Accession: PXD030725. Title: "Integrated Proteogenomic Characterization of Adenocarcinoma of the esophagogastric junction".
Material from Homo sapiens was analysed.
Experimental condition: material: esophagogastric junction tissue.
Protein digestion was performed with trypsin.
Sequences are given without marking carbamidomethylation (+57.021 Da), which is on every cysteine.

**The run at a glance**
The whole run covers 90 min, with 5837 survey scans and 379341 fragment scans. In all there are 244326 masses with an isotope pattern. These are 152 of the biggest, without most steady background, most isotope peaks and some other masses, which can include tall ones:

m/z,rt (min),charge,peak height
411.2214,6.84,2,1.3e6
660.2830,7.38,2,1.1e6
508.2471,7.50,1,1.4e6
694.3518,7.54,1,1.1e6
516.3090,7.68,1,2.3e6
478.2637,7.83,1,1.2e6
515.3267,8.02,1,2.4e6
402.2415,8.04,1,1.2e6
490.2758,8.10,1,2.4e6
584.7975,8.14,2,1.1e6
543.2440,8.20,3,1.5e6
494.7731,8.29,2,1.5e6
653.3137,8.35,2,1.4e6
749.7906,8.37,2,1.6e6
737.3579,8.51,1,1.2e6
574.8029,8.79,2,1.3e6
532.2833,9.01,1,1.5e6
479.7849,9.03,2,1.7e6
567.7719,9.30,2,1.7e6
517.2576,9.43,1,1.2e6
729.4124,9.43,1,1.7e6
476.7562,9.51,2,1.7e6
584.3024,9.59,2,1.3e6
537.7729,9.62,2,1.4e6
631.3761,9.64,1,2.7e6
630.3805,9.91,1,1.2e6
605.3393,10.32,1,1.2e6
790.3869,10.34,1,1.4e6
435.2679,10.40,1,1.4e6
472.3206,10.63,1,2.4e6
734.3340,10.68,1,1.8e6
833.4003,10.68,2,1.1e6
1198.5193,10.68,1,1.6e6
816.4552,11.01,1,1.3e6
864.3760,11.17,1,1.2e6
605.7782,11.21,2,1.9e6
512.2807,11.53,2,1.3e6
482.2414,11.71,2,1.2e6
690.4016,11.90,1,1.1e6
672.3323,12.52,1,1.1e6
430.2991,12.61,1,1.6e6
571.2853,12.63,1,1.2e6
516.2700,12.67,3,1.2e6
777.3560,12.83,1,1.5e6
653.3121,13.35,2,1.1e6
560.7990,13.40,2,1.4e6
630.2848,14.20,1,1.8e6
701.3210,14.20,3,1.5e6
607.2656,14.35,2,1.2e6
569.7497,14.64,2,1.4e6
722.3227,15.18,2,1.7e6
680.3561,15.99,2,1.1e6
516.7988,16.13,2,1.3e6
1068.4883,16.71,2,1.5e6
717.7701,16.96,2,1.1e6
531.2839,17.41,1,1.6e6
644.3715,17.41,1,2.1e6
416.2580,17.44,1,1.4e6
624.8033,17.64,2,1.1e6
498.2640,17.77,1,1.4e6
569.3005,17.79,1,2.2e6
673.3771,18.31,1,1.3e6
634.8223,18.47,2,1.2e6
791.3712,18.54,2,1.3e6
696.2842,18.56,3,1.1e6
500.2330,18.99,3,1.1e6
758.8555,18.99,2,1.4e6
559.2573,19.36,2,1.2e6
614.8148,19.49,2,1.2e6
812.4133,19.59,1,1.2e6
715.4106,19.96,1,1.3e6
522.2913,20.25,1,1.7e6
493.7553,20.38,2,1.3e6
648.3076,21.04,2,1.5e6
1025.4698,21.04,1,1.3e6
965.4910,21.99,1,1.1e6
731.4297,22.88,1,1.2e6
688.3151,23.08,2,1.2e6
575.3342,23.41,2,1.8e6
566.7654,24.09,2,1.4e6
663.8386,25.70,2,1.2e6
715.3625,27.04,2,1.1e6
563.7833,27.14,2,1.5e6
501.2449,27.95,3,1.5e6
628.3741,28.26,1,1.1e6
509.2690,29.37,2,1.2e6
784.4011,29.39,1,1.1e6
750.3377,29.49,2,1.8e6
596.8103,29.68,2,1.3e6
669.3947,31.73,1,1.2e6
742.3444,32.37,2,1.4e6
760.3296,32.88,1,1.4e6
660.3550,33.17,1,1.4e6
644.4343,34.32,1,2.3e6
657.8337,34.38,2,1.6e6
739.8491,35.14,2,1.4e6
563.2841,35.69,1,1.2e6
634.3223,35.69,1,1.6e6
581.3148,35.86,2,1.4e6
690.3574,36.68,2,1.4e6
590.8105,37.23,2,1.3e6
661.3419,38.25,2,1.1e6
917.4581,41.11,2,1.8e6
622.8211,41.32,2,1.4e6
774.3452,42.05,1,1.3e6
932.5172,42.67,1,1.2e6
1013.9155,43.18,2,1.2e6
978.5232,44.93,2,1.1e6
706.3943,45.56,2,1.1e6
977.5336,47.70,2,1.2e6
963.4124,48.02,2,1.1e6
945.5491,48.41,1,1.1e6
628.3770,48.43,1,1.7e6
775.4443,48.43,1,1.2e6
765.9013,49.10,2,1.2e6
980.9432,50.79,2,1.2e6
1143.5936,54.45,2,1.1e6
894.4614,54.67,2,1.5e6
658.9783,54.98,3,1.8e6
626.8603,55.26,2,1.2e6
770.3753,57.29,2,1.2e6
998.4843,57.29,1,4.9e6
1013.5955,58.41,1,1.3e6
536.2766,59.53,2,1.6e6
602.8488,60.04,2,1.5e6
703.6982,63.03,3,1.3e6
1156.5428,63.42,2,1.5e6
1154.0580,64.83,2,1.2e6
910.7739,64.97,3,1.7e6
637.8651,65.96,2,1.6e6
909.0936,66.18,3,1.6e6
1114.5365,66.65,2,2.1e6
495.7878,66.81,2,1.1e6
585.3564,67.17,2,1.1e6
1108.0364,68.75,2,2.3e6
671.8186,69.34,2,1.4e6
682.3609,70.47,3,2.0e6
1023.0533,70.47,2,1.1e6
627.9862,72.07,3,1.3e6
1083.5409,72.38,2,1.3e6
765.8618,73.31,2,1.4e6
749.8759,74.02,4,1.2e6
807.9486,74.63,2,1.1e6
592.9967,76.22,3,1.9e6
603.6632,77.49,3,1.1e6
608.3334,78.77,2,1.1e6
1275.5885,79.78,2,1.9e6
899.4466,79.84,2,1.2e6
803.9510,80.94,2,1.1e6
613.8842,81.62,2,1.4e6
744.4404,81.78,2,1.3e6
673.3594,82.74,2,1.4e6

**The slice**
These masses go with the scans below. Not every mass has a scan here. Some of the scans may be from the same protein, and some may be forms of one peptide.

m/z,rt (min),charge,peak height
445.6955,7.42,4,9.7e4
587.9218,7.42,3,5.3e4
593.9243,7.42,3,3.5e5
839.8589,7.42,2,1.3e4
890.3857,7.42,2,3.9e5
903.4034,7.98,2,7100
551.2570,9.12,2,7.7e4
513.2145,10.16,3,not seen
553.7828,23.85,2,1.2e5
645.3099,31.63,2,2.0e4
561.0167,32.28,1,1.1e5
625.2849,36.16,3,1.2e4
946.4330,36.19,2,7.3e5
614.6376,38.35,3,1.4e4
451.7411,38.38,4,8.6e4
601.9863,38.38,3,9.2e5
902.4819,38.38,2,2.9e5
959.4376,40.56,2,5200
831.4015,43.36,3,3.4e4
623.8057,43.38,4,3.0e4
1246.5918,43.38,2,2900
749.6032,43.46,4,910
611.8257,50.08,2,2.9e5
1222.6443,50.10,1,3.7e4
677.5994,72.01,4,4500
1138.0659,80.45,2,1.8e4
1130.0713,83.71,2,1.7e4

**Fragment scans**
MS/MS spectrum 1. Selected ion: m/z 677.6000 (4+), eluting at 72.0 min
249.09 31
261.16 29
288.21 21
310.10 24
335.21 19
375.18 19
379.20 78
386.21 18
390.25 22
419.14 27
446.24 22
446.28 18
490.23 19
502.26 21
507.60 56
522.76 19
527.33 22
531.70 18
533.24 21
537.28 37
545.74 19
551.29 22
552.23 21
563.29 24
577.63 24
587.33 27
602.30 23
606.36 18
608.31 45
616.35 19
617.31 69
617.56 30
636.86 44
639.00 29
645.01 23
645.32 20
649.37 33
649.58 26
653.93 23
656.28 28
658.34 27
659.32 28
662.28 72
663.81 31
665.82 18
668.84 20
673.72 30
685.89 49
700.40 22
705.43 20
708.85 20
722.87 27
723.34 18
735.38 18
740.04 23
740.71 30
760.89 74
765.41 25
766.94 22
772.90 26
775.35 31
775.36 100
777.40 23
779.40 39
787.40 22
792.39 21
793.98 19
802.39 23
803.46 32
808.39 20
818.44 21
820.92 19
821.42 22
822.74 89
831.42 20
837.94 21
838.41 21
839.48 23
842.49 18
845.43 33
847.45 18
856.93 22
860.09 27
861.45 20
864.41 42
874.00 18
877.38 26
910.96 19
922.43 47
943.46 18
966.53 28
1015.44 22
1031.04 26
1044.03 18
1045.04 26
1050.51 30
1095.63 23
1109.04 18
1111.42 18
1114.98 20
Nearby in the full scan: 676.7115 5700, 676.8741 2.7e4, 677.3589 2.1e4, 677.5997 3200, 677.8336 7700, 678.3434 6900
Possible identities: {"LQHLENELTHDIITKFLENEDR": 0.99}
Source protein: Alpha-1-antitrypsin (SERPINA1, P01009)
Labelled peaks: 379.20 (b3), 533.24 (y4), 577.63 (y14+++), 608.31 (b10++), 617.31 (y20++++), 645.01 (b16+++), 658.34 (y16+++), 662.28 (y5), 665.82 (b11++), 735.38 (b6), 775.36 (y6), 820.92 (b14-NH3++), 822.74 (y20+++), 856.93 (y14-H2O++), 864.41 (b7), 922.43 (y7), 1044.03 (y17++), 1050.51 (y8)

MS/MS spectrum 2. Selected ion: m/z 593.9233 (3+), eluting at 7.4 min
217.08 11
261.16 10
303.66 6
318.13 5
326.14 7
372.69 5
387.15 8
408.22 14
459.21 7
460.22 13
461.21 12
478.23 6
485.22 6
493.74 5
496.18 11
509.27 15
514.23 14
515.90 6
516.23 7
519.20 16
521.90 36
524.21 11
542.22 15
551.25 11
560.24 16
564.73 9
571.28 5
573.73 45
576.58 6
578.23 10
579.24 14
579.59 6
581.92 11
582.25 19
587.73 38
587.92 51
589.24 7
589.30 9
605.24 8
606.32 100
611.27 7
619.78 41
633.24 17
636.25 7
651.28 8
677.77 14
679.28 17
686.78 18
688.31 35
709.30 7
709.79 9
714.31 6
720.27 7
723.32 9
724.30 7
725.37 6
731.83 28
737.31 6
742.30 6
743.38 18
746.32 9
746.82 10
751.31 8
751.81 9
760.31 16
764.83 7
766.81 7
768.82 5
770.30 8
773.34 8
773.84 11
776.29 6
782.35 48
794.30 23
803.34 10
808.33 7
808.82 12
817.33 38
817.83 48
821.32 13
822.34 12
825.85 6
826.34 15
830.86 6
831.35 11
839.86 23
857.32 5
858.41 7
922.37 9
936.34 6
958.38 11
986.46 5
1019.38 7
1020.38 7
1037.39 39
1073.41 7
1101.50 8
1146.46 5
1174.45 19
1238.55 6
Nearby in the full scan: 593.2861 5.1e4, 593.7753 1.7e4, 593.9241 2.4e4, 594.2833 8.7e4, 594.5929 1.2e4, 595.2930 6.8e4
Possible identities: {"TDTSHHDQDHPTFNK": 0.99}
Source protein: Alpha-1-antitrypsin (SERPINA1, P01009)
Labelled peaks: 217.08 (b2), 261.16 (y2), 303.66 (y5++), 318.13 (b3), 326.14 (int. TSH), 387.15 (b4-H2O), 408.22 (y3), 460.22 (int. PTFN), 485.22 (y8-NH3++), 493.74 (y8++), 496.18 (int. HDQD), 509.27 (y4), 514.23 (a5), 519.20 (b9++), 521.90 (y13+++), 524.21 (b5-H2O), 542.22 (b5), 551.25 (y9++), 560.24 (y14+++), 587.73 (b10++), 587.92 (prec-H2O+++), 589.30 (y5-NH3), 606.32 (y5), 611.27 (y10-NH3++), 619.78 (y10++), 636.25 (b11++), 677.77 (b12-H2O++), 679.28 (b6), 686.78 (b12++), 688.31 (y11++), 723.32 (y12-NH3++), 725.37 (y6-H2O), 731.83 (y12++), 743.38 (y6), 751.31 (b13-H2O++), 751.81 (b13-H2O++ isotope), 760.31 (b13++), 773.34 (y13-H2O++), 773.84 (y13-NH3++), 776.29 (b7-H2O), 782.35 (y13++), 794.30 (b7), 808.33 (b14-H2O++), 808.82 (b14-NH3++), 817.33 (b14++), 817.83 (b14++ isotope), 830.86 (y14-H2O++), 831.35 (y14-NH3++), 839.86 (y14++), 858.41 (y7), 922.37 (b8), 986.46 (y8), 1019.38 (b9-H2O), 1020.38 (b9-H2O isotope), 1037.39 (b9), 1101.50 (y9), 1146.46 (a10), 1174.45 (b10), 1238.55 (y10)

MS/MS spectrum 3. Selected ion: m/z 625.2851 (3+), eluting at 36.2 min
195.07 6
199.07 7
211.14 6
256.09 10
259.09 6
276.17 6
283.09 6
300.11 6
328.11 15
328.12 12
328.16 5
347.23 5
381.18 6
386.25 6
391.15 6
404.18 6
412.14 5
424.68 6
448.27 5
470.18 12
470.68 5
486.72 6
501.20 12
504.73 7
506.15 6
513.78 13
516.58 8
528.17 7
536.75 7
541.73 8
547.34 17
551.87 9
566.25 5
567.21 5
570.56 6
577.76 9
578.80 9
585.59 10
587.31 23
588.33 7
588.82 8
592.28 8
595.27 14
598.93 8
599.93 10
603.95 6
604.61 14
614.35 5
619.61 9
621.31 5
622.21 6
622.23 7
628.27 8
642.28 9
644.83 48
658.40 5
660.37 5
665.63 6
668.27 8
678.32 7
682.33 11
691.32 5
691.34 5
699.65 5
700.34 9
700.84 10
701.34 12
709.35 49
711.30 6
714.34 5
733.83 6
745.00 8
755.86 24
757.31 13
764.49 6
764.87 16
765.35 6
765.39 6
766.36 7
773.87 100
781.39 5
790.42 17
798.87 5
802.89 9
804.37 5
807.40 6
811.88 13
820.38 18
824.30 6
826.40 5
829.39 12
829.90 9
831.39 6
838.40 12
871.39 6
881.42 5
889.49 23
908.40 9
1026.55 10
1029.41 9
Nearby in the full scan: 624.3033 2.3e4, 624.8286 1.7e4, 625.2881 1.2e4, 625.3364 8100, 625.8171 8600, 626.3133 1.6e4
Possible identities: {"DT(-h2o)EEEDFHVDQVTTVK": 0.25, "D(-h2o)TEEEDFHVDQVTTVK": 0.20, "DTEE(-h2o)EDFHVDQVTTVK": 0.15, "DTEEE(-h2o)DFHVDQVTTVK": 0.10}
The peaks do not settle the modification site.
Source protein: Alpha-1-antitrypsin (SERPINA1, P01009), if the peptide is right
Labelled peaks under the best match: 199.07 (b2), 259.09 (int. EE), 300.11 (a3), 328.12 (b3), 347.23 (y3), 448.27 (y4), 513.78 (y9++), 547.34 (y5), 578.80 (y10-NH3++), 587.31 (y10++), 619.61 (prec-NH3+++), 644.83 (y11++), 700.34 (y12-H2O++), 700.84 (y12-NH3++), 701.34 (y12-NH3++ isotope), 709.35 (y12++), 764.87 (y13-H2O++), 765.35 (y13-NH3++), 773.87 (y13++), 790.42 (y7), 829.39 (y14-H2O++), 838.40 (y14++), 871.39 (y15-NH3++), 889.49 (y8), 1026.55 (y9)

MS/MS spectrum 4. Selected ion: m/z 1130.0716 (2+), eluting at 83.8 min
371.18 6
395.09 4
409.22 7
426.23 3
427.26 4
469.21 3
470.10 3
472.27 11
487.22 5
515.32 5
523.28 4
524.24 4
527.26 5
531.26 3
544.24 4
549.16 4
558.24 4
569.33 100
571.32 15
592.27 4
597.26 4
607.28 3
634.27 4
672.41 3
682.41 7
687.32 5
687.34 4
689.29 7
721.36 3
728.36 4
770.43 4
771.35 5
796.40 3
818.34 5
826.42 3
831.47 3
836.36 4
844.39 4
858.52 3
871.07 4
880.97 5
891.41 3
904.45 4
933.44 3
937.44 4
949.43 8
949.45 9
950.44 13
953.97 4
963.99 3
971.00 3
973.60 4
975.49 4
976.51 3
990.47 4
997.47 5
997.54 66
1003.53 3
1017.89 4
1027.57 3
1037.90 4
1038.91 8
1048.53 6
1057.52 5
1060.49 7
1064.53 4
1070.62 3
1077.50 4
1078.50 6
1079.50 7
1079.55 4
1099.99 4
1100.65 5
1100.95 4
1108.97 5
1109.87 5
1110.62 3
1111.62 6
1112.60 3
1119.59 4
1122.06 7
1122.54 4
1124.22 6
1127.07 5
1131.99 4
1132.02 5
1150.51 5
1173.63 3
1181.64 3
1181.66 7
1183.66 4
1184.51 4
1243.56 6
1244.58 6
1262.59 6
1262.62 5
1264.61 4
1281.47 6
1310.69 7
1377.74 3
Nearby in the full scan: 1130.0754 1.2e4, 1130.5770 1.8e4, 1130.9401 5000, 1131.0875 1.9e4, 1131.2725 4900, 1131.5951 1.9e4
Possible identities: {"GTEAAGAMFLEAIPMSIPPEVK": 0.90}
Source protein: Alpha-1-antitrypsin (SERPINA1, P01009)
Labelled peaks: 427.26 (int. LEAI), 469.21 (b6-H2O), 472.27 (y4), 558.24 (b7), 569.33 (y5), 682.41 (y6), 689.29 (b8), 818.34 (b9-H2O), 836.36 (b9), 949.45 (b10), 997.54 (y9), 1060.49 (b11-H2O), 1078.50 (b11), 1079.50 (b11 isotope), 1110.62 (y10), 1181.66 (y11), 1244.58 (b13-H2O), 1262.62 (b13), 1310.69 (y12)

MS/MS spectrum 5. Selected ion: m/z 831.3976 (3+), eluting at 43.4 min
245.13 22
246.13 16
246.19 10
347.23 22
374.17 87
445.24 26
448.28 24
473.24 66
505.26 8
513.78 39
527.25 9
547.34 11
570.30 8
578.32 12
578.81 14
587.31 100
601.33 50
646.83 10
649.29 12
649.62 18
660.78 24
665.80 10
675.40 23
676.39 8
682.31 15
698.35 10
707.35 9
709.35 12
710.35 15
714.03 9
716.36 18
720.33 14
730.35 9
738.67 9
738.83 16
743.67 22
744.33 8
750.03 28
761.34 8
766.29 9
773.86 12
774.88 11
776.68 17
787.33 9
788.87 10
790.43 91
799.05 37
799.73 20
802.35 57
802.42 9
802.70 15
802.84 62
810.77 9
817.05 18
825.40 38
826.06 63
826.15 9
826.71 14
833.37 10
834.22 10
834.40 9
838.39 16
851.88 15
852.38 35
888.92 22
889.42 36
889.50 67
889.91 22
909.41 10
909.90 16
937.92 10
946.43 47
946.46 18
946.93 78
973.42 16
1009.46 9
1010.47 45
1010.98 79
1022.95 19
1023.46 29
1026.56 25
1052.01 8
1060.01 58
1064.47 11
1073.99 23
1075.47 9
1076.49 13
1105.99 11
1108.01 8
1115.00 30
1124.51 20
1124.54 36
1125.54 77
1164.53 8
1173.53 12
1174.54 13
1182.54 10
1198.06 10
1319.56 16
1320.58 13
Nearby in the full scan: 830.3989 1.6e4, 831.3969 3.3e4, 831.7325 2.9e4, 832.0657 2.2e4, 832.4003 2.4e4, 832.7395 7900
Possible identities: {"PFEVKDTEEEDFHVDQVTTVK": 0.99}
Source protein: Alpha-1-antitrypsin (SERPINA1, P01009)
Labelled peaks: 245.13 (b2), 347.23 (y3), 374.17 (b3), 445.24 (a4), 448.28 (y4), 473.24 (b4), 513.78 (y9++), 547.34 (y5), 578.81 (y10-NH3++), 587.31 (y10++), 601.33 (b5), 675.40 (y6), 698.35 (b6-H2O), 709.35 (y12++), 716.36 (b6), 773.86 (y13++), 790.43 (y7), 799.05 (y20+++), 802.35 (b13++), 825.40 (prec-H2O+++), 838.39 (y14++), 851.88 (b14++), 888.92 (y15++), 889.42 (y15++ isotope), 889.50 (y8), 909.41 (b15++), 937.92 (y16-NH3++), 946.43 (y16++), 946.46 (b8), 946.93 (y16++ isotope), 973.42 (b16++), 1010.47 (y17++), 1010.98 (y17++ isotope), 1022.95 (b17++), 1023.46 (b17++ isotope), 1026.56 (y9), 1060.01 (y18++), 1064.47 (b18-H2O++), 1115.00 (b19-H2O++), 1124.54 (y19++), 1164.53 (b20-H2O++), 1173.53 (b20++), 1198.06 (y20++), 1319.56 (b11)

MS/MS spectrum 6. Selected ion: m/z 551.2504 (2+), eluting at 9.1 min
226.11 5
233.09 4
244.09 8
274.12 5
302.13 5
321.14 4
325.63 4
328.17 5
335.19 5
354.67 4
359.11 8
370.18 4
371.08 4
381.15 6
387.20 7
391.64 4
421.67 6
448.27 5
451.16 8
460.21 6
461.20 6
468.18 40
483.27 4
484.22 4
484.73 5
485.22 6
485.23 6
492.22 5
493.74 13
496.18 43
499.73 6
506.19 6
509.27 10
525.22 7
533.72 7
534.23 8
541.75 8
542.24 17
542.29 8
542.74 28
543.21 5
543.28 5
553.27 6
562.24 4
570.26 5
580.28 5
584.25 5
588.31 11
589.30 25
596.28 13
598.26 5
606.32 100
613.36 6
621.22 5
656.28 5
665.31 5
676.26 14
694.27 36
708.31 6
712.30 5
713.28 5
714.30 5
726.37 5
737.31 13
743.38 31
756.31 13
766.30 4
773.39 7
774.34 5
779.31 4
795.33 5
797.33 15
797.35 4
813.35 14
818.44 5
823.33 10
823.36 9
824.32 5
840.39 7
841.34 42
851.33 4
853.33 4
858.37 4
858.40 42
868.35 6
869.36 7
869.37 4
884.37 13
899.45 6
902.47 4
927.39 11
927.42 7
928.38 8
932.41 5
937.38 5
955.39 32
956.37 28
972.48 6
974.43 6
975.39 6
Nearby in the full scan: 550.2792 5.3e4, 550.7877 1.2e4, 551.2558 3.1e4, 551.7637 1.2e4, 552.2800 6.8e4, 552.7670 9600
Relative to scan 2, this peptide measures about 678.26 Da lighter. The peaks in common include scan 2's y4, y5, y6, y7 and y8++.
Possible identities: {"DQDHPTFNK": 0.99}
Source protein: Alpha-1-antitrypsin (SERPINA1, P01009)
Labelled peaks: 244.09 (b2), 381.15 (int. QDH), 468.18 (a4), 484.73 (y8-H2O++), 485.23 (y8-NH3++), 493.74 (y8++), 496.18 (b4), 509.27 (y4), 542.24 (prec-H2O++), 542.74 (prec-NH3++), 588.31 (y5-H2O), 589.30 (y5-NH3), 606.32 (y5), 676.26 (b6-H2O), 694.27 (b6), 743.38 (y6), 813.35 (a7), 823.33 (b7-H2O), 824.32 (b7-NH3), 840.39 (y7-H2O), 841.34 (b7), 858.40 (y7), 927.39 (a8), 937.38 (b8-H2O), 955.39 (b8)

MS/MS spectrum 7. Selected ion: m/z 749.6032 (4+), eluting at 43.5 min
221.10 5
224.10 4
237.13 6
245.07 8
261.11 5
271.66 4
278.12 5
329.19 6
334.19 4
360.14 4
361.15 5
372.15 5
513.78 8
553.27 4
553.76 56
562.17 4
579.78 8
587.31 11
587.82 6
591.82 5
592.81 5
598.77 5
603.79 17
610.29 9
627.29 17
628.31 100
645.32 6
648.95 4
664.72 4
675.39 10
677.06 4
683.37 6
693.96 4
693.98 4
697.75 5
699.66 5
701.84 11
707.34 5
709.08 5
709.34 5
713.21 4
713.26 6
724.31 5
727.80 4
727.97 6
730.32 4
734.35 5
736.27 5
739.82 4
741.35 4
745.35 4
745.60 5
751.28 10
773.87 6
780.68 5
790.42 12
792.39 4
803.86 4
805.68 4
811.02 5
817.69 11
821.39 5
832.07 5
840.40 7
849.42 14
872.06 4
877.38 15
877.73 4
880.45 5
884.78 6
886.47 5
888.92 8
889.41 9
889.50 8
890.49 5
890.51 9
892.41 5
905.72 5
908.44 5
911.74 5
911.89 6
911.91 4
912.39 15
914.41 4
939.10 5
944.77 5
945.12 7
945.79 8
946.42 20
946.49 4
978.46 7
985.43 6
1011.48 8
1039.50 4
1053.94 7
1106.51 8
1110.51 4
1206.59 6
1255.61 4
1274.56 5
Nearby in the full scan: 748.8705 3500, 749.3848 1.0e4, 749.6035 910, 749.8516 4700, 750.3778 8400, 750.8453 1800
Possible identities: {"W(diox)ERPFEVKDTEEEDFHVDQVTTVK": 0.35}
Source protein: Alpha-1-antitrypsin (SERPINA1, P01009), if the peptide is right
Labelled peaks: 513.78 (y9++), 587.31 (y10++), 610.29 (b9++), 675.39 (y6), 709.34 (y12++), 730.32 (b5-H2O), 745.35 (prec-NH3++++), 745.60 (prec-NH3++++ isotope), 773.87 (y13++), 790.42 (y7), 877.38 (b6), 888.92 (y15++), 889.50 (y8), 911.89 (b14++), 946.42 (y16++), 985.43 (b15++), 1053.94 (b16++), 1274.56 (b20++)

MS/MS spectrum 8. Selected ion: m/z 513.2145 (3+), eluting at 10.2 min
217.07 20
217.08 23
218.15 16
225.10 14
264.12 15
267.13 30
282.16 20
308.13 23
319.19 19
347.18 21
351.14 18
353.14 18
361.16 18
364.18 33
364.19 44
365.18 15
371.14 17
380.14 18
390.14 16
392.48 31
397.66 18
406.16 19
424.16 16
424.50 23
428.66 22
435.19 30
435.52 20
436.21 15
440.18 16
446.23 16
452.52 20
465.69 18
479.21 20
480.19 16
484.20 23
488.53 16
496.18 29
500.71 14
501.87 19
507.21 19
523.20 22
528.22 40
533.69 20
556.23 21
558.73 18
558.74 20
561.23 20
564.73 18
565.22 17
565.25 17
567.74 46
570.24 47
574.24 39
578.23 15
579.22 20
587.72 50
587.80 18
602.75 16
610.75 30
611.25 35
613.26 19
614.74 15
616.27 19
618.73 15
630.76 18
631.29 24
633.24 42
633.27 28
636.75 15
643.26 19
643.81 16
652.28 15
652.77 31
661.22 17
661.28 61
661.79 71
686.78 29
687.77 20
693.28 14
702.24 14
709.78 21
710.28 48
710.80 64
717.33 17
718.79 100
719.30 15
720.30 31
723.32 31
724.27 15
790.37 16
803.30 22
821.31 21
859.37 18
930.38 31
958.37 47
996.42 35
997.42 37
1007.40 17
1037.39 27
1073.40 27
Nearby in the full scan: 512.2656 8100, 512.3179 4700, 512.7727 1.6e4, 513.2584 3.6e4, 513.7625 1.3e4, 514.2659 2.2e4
Relative to scan 2, this peptide measures about 242.13 Da lighter. The peaks in common include scan 2's b2, b9, b10++ and b12++. Shifted by that mass, divided by the ion's charge: scan 2's y5 to 364.19 (y3 here), y9 to 859.37 (y7 here), y10 to 996.42 (y8 here), y12++ to 610.75 (y10++ here), y13++ to 661.28 (y11++ here).
Possible identities: {"TDTSHHDQDHPTF": 0.99}
Source protein: Alpha-1-antitrypsin (SERPINA1, P01009)
Labelled peaks: 217.08 (b2), 267.13 (y2), 364.19 (y3), 397.66 (b7++), 496.18 (int. HDQD), 507.21 (prec-H2O+++), 558.73 (y9-NH3++), 579.22 (b10-NH3++), 587.72 (b10++), 610.75 (y10++), 611.25 (y10++ isotope), 616.27 (y5), 652.28 (y11-H2O++), 652.77 (y11-NH3++), 661.28 (y11++), 661.79 (y11++ isotope), 686.78 (b12++), 709.78 (y12-H2O++), 710.28 (y12-NH3++), 718.79 (y12++), 859.37 (y7), 996.42 (y8), 997.42 (y8 isotope), 1037.39 (b9)

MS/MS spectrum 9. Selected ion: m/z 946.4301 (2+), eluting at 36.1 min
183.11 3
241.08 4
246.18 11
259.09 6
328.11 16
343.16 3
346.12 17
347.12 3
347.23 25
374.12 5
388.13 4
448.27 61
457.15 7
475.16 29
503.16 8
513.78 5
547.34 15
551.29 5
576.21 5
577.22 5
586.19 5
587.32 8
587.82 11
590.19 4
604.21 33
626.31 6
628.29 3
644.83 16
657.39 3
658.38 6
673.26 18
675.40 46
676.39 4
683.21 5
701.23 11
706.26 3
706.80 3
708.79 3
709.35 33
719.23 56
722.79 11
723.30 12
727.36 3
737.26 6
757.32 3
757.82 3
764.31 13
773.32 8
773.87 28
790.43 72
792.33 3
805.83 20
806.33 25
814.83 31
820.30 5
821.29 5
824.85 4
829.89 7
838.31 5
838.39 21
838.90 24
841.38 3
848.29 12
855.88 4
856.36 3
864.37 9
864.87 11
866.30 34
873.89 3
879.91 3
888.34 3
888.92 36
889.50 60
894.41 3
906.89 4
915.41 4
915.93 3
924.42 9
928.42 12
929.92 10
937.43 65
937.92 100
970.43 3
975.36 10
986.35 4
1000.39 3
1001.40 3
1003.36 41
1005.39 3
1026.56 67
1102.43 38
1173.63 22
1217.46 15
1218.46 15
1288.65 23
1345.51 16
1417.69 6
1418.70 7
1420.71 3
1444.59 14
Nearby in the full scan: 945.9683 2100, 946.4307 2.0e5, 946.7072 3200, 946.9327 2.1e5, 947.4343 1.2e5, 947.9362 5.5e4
Relative to scan 5, the neutral mass is about 600.33 Da lighter. Shared peaks include that scan's y8, y9, y9++, y10++, y12++, y13++, y14++ and y15++. Shifted by that mass, divided by the ion's charge: scan 5's b8 to 346.12 (b3 here), b11 to 719.23 (b6 here), b16++ to 673.26 (b11++ here), b17++ to 722.79 (b12++ here).
Possible identities: {"DTEEEDFHVDQVTTVK": 0.99}
Source protein: Alpha-1-antitrypsin (SERPINA1, P01009)
Labelled peaks: 246.18 (y2), 328.11 (b3-H2O), 343.16 (int. VDQ), 346.12 (b3), 347.23 (y3), 374.12 (int. EED), 388.13 (int. EEE), 448.27 (y4), 457.15 (b4-H2O), 475.16 (b4), 503.16 (int. EEED), 513.78 (y9++), 547.34 (y5), 576.21 (a5), 586.19 (b5-H2O), 587.32 (y10++), 587.82 (y10++ isotope), 604.21 (b5), 644.83 (y11++), 657.39 (y6-H2O), 658.38 (y6-NH3), 673.26 (b11++), 675.40 (y6), 701.23 (b6-H2O), 709.35 (y12++), 719.23 (b6), 722.79 (b12++), 723.30 (b12++ isotope), 764.31 (b13-H2O++), 773.32 (b13++), 773.87 (y13++), 790.43 (y7), 814.83 (b14-H2O++), 829.89 (y14-NH3++), 838.31 (a7), 838.39 (y14++), 838.90 (y14++ isotope), 848.29 (b7-H2O), 864.37 (b15-H2O++), 864.87 (b15-NH3++), 866.30 (b7), 879.91 (y15-H2O++), 888.92 (y15++), 889.50 (y8), 937.43 (prec-H2O++), 937.92 (prec-NH3++), 975.36 (a8), 1003.36 (b8), 1026.56 (y9), 1102.43 (b9), 1173.63 (y10), 1217.46 (b10), 1218.46 (b10 isotope), 1288.65 (y11), 1345.51 (b11), 1417.69 (y12), 1418.70 (y12 isotope), 1444.59 (b12)

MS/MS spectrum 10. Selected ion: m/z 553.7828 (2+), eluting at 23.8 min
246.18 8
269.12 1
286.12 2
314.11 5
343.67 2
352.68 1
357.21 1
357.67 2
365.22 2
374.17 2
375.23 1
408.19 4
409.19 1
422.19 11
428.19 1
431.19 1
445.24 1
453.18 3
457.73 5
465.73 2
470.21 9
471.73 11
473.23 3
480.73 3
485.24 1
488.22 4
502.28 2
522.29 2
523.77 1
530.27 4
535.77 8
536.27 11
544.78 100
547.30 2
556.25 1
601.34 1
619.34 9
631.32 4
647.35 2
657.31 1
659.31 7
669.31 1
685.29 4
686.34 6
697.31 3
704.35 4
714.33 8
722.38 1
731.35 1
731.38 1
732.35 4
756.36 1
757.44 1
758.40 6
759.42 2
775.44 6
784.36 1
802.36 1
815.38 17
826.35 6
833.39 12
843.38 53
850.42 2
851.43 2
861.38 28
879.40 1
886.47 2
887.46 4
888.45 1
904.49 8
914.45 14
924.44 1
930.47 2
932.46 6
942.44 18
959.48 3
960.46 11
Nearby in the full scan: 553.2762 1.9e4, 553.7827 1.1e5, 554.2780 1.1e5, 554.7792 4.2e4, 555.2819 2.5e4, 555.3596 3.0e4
Possible identities: {"W(ox)ERPFEVK": 0.90}
Source protein: Alpha-1-antitrypsin (SERPINA1, P01009)
Labelled peaks: 246.18 (y2), 314.11 (b2-H2O), 357.21 (y3-H2O), 357.67 (b5-H2O++), 374.17 (int. PFE), 375.23 (y3), 422.19 (b6-H2O++), 431.19 (b6++), 470.21 (b3-H2O), 471.73 (b7-H2O++), 473.23 (int. PFEV), 480.73 (b7++), 488.22 (b3), 522.29 (y4), 530.27 (int. ERPF), 544.78 (prec-H2O++), 601.34 (y5-H2O), 619.34 (y5), 704.35 (a5), 714.33 (b5-H2O), 732.35 (b5), 757.44 (y6-H2O), 775.44 (y6), 833.39 (a6), 843.38 (b6-H2O), 861.38 (b6), 886.47 (y7-H2O), 887.46 (y7-NH3), 904.49 (y7), 932.46 (a7), 942.44 (b7-H2O), 960.46 (b7)

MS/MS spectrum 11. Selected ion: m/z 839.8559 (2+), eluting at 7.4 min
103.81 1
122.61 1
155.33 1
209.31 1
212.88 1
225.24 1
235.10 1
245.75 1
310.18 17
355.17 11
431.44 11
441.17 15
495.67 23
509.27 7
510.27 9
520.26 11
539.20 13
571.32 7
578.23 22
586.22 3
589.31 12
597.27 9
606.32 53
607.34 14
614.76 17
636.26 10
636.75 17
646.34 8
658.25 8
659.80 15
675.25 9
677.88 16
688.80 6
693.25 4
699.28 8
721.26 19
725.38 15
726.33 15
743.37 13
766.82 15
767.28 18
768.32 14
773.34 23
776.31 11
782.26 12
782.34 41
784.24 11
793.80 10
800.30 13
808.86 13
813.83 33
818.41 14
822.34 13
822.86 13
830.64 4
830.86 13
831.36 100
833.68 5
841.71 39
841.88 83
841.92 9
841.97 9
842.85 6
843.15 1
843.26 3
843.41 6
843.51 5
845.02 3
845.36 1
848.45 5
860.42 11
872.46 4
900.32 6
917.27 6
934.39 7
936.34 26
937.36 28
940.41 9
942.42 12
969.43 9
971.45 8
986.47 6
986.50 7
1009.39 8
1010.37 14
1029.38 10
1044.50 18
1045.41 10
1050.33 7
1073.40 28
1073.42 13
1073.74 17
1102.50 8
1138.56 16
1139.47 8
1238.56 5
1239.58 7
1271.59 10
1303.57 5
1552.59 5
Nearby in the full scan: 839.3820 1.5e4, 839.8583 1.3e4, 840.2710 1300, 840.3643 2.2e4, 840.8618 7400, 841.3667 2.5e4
Compared with scan 2, the neutral mass is about 101.05 Da lighter. The two peak together, so the shorter may have broken off the longer in the ion source. The peaks in common include scan 2's y4, y5, y6, y8, y10 and y13++. Moved by the same mass: that scan's b5 to 441.17 (b4 here), b6 to 578.23 (b5 here), b7 to 693.25 (b6 here), b9 to 936.34 (b8 here), b10 to 1073.40 (b9 here).
Possible identities: {"DTSHHDQDHPTFNK": 0.99}
Source protein: Alpha-1-antitrypsin (SERPINA1, P01009)
Labelled peaks: 441.17 (b4), 509.27 (y4), 578.23 (b5), 606.32 (y5), 636.26 (b11++), 675.25 (b6-H2O), 693.25 (b6), 725.38 (y6-H2O), 743.37 (y6), 766.82 (b13++), 773.34 (y13-H2O++), 782.34 (y13++), 830.86 (prec-H2O++), 831.36 (prec-NH3++), 936.34 (b8), 969.43 (y8-NH3), 986.47 (y8), 1045.41 (a9), 1073.40 (b9), 1238.56 (y10)

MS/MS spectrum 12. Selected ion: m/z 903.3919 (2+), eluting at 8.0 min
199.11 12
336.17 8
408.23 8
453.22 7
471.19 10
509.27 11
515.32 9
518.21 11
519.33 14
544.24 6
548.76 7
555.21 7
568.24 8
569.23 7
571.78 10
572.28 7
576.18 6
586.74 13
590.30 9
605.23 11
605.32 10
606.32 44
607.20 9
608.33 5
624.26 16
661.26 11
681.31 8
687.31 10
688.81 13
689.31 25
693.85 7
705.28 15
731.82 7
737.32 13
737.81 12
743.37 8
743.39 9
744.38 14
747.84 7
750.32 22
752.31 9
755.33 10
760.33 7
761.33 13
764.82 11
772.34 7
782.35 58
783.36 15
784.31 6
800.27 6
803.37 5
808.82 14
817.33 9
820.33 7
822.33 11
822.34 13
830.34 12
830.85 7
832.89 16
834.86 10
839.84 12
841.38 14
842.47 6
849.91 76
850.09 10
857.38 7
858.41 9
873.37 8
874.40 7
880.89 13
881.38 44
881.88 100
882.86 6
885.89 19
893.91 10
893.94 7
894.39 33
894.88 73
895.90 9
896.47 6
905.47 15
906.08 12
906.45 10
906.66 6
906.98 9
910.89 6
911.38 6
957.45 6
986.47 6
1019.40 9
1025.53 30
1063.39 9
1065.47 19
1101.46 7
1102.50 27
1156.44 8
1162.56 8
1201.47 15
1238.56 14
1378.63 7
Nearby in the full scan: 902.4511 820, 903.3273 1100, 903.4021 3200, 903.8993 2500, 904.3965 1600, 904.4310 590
Relative to scan 2, the neutral mass is about 26.02 Da heavier. The peaks in common include that scan's y4, y5, y6, y7, y8, y10, y12++ and y13++. Moved by the same mass, divided by the ion's charge: scan 2's b5 to 568.24, b7 to 820.33, b9 to 1063.39, b14++ to 830.34.
Possible identities: {"(+26)-TDTSHHDQDHPTFNK": 0.80}
Source protein: Alpha-1-antitrypsin (SERPINA1, P01009), if the peptide is right
Labelled peaks: 336.17 (int. HPT), 408.23 (y3), 509.27 (y4), 518.21 (int. HHDQ), 568.24 (b5), 606.32 (y5), 705.28 (b6), 731.82 (y12++), 743.37 (y6), 764.82 (b13-NH3++), 782.35 (y13++), 820.33 (b7), 830.34 (b14++), 830.85 (y14-H2O++), 841.38 (y7-NH3), 858.41 (y7), 894.39 (prec-H2O++), 894.88 (prec-NH3++), 986.47 (y8), 1063.39 (b9), 1238.56 (y10)

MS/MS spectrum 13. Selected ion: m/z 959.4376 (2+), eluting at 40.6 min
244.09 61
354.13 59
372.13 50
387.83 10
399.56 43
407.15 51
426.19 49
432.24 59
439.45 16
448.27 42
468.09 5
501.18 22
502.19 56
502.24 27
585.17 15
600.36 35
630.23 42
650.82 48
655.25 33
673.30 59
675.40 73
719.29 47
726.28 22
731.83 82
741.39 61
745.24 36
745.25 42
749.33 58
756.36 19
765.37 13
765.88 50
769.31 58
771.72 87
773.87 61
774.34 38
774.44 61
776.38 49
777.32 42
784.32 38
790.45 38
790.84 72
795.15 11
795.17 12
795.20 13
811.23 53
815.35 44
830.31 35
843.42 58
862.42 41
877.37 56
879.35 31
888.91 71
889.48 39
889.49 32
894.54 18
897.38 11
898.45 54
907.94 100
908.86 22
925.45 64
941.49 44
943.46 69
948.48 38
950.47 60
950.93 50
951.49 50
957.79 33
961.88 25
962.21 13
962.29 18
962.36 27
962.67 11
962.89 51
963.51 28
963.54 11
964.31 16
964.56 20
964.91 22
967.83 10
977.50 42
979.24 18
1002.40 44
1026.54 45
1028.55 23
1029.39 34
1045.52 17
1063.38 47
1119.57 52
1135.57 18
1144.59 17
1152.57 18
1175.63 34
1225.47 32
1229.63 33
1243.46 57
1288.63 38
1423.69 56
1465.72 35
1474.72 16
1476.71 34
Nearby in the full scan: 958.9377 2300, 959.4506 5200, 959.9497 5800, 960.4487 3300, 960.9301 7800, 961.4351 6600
Compared with scan 9, this peptide measures about 26.01 Da heavier. Shared peaks include that scan's y4, y6, y8, y9, y11, y13++ and y15++. Moved by the same mass: scan 9's b3 to 372.13, b4 to 501.18, b5 to 630.23, b6 to 745.25, b8 to 1029.39.
Possible identities: {"(+26)-DTEEEDFHVDQVTTVK": 0.90}
Source protein: Alpha-1-antitrypsin (SERPINA1, P01009)
Labelled peaks: 354.13 (b3-H2O), 372.13 (b3), 448.27 (y4), 501.18 (b4), 630.23 (b5), 675.40 (y6), 745.25 (b6), 765.37 (y13-NH3++), 773.87 (y13++), 777.32 (b13-H2O++), 877.37 (b15-H2O++), 888.91 (y15++), 889.49 (y8), 950.93 (prec-NH3++), 1026.54 (y9), 1029.39 (b8), 1225.47 (b10-H2O), 1243.46 (b10), 1288.63 (y11)

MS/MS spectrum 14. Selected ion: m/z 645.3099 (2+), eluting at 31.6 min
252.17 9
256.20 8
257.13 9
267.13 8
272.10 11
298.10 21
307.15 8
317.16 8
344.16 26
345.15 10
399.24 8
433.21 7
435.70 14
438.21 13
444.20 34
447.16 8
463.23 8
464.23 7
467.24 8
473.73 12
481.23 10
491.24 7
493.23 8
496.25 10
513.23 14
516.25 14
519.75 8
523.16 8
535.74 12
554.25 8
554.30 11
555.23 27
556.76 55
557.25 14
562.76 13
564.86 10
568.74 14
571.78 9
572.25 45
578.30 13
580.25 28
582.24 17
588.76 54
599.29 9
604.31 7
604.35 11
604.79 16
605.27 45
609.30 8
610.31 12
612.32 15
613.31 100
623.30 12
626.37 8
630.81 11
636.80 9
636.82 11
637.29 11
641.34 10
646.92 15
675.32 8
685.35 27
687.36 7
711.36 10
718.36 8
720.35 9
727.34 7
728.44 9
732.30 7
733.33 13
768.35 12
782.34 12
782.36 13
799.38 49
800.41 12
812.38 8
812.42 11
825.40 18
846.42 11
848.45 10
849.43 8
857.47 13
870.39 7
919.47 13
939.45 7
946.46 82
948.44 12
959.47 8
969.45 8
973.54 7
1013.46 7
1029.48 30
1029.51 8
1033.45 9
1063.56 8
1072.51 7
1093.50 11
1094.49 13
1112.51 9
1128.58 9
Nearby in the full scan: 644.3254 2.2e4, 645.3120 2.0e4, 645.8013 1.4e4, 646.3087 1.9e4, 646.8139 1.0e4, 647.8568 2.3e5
Possible identities: {"(+26)-LGM(ox)FNIQHCK": 0.80}
Source protein: Alpha-1-antitrypsin (SERPINA1, P01009), if the peptide is right
Labelled peaks: 307.15 (y2), 344.16 (b3), 444.20 (y3), 473.73 (y7++), 491.24 (b4), 554.25 (y4-H2O), 555.23 (y4-NH3), 572.25 (y4), 605.27 (b5), 613.31 (prec-CH4SO++), 636.80 (prec-NH3++), 685.35 (y5), 718.36 (b6), 782.36 (y6-NH3), 799.38 (y6), 846.42 (b7), 946.46 (y7), 1093.50 (y8), 1094.49 (y8 isotope)

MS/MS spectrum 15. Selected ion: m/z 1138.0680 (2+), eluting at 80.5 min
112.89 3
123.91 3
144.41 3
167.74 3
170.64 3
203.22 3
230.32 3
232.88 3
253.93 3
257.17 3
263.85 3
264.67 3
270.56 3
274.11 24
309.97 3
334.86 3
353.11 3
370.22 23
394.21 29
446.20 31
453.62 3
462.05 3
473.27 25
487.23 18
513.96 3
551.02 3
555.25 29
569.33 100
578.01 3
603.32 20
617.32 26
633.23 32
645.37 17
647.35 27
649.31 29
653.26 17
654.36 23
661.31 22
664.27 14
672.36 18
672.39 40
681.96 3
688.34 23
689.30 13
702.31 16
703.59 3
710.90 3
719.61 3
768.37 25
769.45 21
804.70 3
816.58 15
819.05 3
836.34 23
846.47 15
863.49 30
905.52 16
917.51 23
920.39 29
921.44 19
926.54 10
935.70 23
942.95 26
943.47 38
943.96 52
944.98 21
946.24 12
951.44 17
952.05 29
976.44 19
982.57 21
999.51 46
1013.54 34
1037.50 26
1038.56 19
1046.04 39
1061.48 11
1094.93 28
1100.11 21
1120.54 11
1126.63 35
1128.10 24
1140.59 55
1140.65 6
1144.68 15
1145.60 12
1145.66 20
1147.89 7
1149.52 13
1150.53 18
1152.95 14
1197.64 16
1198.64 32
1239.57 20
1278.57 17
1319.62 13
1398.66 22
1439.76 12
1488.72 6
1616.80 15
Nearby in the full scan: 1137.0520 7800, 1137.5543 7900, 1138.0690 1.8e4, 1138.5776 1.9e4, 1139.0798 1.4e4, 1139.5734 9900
Against scan 4, this peptide measures about 15.99 Da heavier. The peaks in common include that scan's b8 and y5. Shifted by that mass: that scan's y9 to 1013.54, y10 to 1126.63, y11 to 1197.64.
Possible identities: {"GTEAAGAMFLEAIPM(ox)SIPPEVK": 0.90}
Source protein: Alpha-1-antitrypsin (SERPINA1, P01009)
Labelled peaks: 569.33 (y5), 689.30 (b8), 769.45 (y7), 1013.54 (y9), 1126.63 (y10), 1149.52 (b12), 1150.53 (b12 isotope), 1197.64 (y11), 1439.76 (y13)

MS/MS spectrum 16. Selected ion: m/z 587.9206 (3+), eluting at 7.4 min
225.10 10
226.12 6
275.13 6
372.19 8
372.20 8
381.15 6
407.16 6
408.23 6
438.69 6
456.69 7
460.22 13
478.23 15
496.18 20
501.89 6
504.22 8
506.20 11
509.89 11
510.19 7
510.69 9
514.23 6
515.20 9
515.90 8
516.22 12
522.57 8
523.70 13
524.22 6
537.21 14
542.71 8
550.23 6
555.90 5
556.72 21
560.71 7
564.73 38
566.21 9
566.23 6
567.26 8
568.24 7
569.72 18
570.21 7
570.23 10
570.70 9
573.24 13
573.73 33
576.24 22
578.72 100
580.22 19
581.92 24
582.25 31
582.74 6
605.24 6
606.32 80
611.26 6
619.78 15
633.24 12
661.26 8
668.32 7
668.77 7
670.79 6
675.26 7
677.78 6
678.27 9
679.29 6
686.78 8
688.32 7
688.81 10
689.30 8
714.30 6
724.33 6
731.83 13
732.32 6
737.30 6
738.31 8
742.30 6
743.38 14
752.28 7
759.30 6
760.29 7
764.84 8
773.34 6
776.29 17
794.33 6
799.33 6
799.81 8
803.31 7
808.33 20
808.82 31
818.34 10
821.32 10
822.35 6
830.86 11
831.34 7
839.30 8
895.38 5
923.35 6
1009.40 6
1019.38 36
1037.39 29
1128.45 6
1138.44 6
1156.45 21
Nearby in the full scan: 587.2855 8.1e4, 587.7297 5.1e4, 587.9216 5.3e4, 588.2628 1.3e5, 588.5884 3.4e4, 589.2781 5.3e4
Compared with scan 2, this peptide measures about 18.01 Da lighter. Shared peaks include scan 2's y3, y5, y6, y10++, y11++ and y12++. Shifted by that mass, divided by the ion's charge: scan 2's b5 to 524.22, b6 to 661.26, b7 to 776.29, b9 to 1019.38, b9++ to 510.19.
Possible identities: {"TDT(-h2o)SHHDQDHPTFNK": 0.75, "TD(-h2o)TSHHDQDHPTFNK": 0.05}
The peaks do not settle the modification site.
Source protein: Alpha-1-antitrypsin (SERPINA1, P01009)
Labelled peaks under the best match: 225.10 (int. SH), 275.13 (int. HH), 372.20 (y6++), 381.15 (int. HDQ), 408.23 (y3), 460.22 (int. PTFN), 496.18 (int. HDQD), 506.20 (b5-H2O), 510.19 (b9++), 510.69 (b9++ isotope), 515.90 (y13+++), 524.22 (b5), 569.72 (b10-H2O++), 570.21 (b10-NH3++), 570.70 (b10-NH3++ isotope), 578.72 (b10++), 581.92 (prec-H2O+++), 582.25 (prec-NH3+++), 606.32 (y5), 611.26 (y10-NH3++), 619.78 (y10++), 661.26 (b6), 668.77 (b12-H2O++), 677.78 (b12++), 688.32 (y11++), 688.81 (y11++ isotope), 731.83 (y12++), 742.30 (b13-H2O++), 743.38 (y6), 764.84 (y13-NH3++), 773.34 (y13++), 776.29 (b7), 799.33 (b14-H2O++), 799.81 (b14-NH3++), 808.33 (b14++), 808.82 (b14++ isotope), 822.35 (y14-NH3++), 830.86 (y14++), 1019.38 (b9), 1128.45 (a10), 1138.44 (b10-H2O), 1156.45 (b10)

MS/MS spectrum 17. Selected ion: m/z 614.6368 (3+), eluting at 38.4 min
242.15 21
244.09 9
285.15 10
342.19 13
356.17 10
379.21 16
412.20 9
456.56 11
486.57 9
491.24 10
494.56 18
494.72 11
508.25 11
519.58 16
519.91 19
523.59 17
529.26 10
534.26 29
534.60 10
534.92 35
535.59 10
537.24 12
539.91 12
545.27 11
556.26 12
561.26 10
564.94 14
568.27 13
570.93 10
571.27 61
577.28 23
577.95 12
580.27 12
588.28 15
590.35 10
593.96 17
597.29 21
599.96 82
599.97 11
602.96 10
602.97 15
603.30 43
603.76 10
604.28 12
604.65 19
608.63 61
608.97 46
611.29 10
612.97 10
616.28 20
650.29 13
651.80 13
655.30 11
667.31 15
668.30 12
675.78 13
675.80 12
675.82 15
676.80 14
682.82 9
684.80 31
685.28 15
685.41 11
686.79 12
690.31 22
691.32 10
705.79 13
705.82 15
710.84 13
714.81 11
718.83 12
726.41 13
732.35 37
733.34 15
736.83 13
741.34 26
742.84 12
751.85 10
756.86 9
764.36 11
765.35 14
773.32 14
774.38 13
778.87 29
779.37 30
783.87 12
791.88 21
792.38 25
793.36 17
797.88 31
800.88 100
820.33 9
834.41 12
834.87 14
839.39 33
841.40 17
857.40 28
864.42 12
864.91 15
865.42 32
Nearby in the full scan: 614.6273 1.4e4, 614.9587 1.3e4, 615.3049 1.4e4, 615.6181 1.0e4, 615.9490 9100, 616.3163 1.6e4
Relative to scan 1, this peptide measures about 865.48 Da lighter. Shared peaks include scan 1's b3 and b7. Shifted by that mass, divided by the ion's charge: that scan's y17++ to 611.29 (y10++ here), y20+++ to 534.26 (y13+++ here).
Possible identities: {"LQHLENELTHDIITK + a calcium ion in place of two protons (+37.947 Da) (site open)": 0.90}
Source protein: Alpha-1-antitrypsin (SERPINA1, P01009)
Labelled peaks: 242.15 (b2), 379.21 (b3), 508.25 (int. QHLE), 534.26 (y13+++), 545.27 (y9-H2O++), 608.63 (prec-H2O+++), 608.97 (prec-NH3+++), 611.29 (y10++), 667.31 (y11-NH3++), 675.80 (b11-H2O++), 675.82 (y11++), 684.80 (b11++), 732.35 (y12++), 741.34 (b12++), 764.36 (y6), 791.88 (y13-H2O++), 792.38 (y13-NH3++), 797.88 (b13++), 800.88 (y13++), 839.39 (b14-H2O++), 864.42 (b7), 864.91 (y14++), 865.42 (y7)

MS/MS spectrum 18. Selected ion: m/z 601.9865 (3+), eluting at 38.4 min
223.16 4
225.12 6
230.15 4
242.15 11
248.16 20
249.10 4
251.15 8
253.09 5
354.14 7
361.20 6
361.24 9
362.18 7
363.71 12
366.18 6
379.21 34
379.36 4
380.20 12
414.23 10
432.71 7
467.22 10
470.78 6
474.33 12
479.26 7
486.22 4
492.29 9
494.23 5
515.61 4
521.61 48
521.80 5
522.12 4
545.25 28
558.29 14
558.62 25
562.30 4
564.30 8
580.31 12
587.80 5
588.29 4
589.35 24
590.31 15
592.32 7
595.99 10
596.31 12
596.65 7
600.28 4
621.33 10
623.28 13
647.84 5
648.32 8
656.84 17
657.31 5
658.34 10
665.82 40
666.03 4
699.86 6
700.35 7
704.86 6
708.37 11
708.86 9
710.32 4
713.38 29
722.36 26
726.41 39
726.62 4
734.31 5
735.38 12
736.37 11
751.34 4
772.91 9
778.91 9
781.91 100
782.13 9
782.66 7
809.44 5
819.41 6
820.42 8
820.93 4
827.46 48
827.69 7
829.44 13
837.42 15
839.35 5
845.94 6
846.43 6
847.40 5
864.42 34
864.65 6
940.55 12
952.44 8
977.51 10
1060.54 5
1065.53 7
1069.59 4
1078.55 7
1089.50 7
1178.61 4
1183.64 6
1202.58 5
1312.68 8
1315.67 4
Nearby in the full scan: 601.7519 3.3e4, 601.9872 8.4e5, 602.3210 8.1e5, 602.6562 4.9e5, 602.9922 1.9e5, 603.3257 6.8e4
Against scan 17, the neutral mass is about 37.95 Da lighter. Recurring here: that scan's b2, b3 and b7. Moved by the same mass, divided by the ion's charge: that scan's b11++ to 665.82, b12++ to 722.36, b13++ to 778.91, y6 to 726.41, y7 to 827.46.
Possible identities: {"LQHLENELTHDIITK": 0.99}
Source protein: Alpha-1-antitrypsin (SERPINA1, P01009)
Labelled peaks: 223.16 (int. HL-CO), 225.12 (b2-NH3), 230.15 (y2-H2O), 242.15 (b2), 248.16 (y2), 251.15 (int. HL), 253.09 (int. HD), 354.14 (int. THD), 361.20 (b3-H2O), 361.24 (y3), 362.18 (b3-NH3), 363.71 (y6++), 366.18 (int. HDI), 379.21 (b3), 414.23 (y7++), 432.71 (b7++), 467.22 (int. LTHD), 470.78 (y8++), 474.33 (y4), 479.26 (int. HDII), 486.22 (int. LENE), 492.29 (b4), 494.23 (int. HLEN), 521.61 (y13+++), 564.30 (y14+++), 589.35 (y5), 592.32 (y10++), 595.99 (prec-H2O+++), 596.31 (prec-NH3+++), 621.33 (b5), 647.84 (y11-H2O++), 656.84 (y11++), 657.31 (b11-NH3++), 665.82 (b11++), 704.86 (y12-NH3++), 713.38 (y12++), 722.36 (b12++), 726.41 (y6), 735.38 (b6), 772.91 (y13-H2O++), 778.91 (b13++), 781.91 (y13++), 827.46 (y7), 829.44 (b14++), 837.42 (y14-NH3++), 845.94 (y14++), 847.40 (b7-NH3), 864.42 (b7), 940.55 (y8), 977.51 (b8), 1060.54 (b9-H2O), 1069.59 (y9), 1078.55 (b9), 1183.64 (y10), 1312.68 (y11)

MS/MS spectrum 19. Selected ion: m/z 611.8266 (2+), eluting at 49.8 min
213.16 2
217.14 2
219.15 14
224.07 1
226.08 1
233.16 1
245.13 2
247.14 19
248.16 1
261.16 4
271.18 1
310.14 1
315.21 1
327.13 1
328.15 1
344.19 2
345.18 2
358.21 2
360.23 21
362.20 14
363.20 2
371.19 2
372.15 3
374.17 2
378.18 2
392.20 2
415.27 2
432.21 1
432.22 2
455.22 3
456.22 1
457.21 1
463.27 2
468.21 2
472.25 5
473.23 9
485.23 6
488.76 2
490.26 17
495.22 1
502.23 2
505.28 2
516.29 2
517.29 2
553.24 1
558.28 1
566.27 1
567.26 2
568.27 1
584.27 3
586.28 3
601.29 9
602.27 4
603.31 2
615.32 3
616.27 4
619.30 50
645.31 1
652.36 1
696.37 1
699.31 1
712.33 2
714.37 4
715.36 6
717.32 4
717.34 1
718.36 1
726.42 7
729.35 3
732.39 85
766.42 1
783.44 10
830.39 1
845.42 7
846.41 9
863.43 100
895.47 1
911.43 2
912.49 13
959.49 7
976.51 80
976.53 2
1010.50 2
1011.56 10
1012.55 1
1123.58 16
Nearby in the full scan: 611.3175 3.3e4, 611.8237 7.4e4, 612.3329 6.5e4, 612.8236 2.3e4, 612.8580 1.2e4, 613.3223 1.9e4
Possible identities: {"VFLMIEQNTK": 0.99}
Source protein: Alpha-1-antitrypsin (SERPINA1, P01009)
Labelled peaks: 219.15 (a2), 233.16 (int. FL-CO), 247.14 (b2), 248.16 (y2), 261.16 (int. FL), 344.19 (y3-H2O), 345.18 (y3-NH3), 360.23 (b3), 362.20 (y3), 371.19 (int. IEQ), 372.15 (int. EQN), 374.17 (int. MIE), 392.20 (int. FLM), 432.22 (y7++), 472.25 (y4-H2O), 473.23 (y4-NH3), 485.23 (int. IEQN), 488.76 (y8++), 490.26 (y4), 502.23 (int. MIEQ), 505.28 (int. FLMI), 601.29 (y5-H2O), 602.27 (y5-NH3), 603.31 (prec-NH3++), 619.30 (y5), 714.37 (y6-H2O), 715.36 (y6-NH3), 732.39 (y6), 845.42 (y7-H2O), 863.43 (y7), 959.49 (y8-NH3), 976.51 (y8), 1123.58 (y9)

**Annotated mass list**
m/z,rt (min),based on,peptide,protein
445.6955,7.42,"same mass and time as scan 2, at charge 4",TDTSHHDQDHPTFNK,SERPINA1
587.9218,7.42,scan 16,TDT(-h2o)SHHDQDHPTFNK (site uncertain),SERPINA1
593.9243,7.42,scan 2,TDTSHHDQDHPTFNK,SERPINA1
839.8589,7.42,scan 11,DTSHHDQDHPTFNK,SERPINA1
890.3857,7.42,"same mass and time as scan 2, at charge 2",TDTSHHDQDHPTFNK,SERPINA1
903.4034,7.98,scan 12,(+26)-TDTSHHDQDHPTFNK (uncertain),"SERPINA1, if the peptide is right"
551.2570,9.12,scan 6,DQDHPTFNK,SERPINA1
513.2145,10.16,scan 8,TDTSHHDQDHPTF,SERPINA1
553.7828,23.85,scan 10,W(ox)ERPFEVK,SERPINA1
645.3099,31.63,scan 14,(+26)-LGM(ox)FNIQHCK (uncertain),"SERPINA1, if the peptide is right"
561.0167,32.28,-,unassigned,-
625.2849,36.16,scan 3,DT(-h2o)EEEDFHVDQVTTVK (only a guess),"SERPINA1, if the peptide is right"
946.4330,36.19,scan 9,DTEEEDFHVDQVTTVK,SERPINA1
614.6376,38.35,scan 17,"LQHLENELTHDIITK and a calcium ion in place of two protons (+37.947 Da), position not fixed by the fragments",SERPINA1
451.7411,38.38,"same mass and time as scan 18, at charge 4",LQHLENELTHDIITK,SERPINA1
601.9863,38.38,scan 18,LQHLENELTHDIITK,SERPINA1
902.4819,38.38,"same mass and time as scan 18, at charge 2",LQHLENELTHDIITK,SERPINA1
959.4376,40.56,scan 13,(+26)-DTEEEDFHVDQVTTVK,SERPINA1
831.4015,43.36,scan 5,PFEVKDTEEEDFHVDQVTTVK,SERPINA1
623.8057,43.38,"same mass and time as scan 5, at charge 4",PFEVKDTEEEDFHVDQVTTVK,SERPINA1
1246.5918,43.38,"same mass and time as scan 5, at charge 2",PFEVKDTEEEDFHVDQVTTVK,SERPINA1
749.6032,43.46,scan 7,W(diox)ERPFEVKDTEEEDFHVDQVTTVK (only a guess),"SERPINA1, if the peptide is right"
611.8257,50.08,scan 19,VFLMIEQNTK,SERPINA1
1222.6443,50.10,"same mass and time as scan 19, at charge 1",VFLMIEQNTK,SERPINA1
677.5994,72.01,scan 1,LQHLENELTHDIITKFLENEDR,SERPINA1
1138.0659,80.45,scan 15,GTEAAGAMFLEAIPM(ox)SIPPEVK,SERPINA1
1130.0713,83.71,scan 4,GTEAAGAMFLEAIPMSIPPEVK,SERPINA1

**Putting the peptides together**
- Scans 1, 2, 4, 5, 6, 8, 9, 10, 11, 13, 15, 16, 17, 18 and 19: 11 peptides of Alpha-1-antitrypsin (SERPINA1, P01009). These scans cover residues 35-49, 218-241, 284-305, 368-389 and 395-404 of its 418 residues. Scans 3, 7, 12 and 14 may belong here too.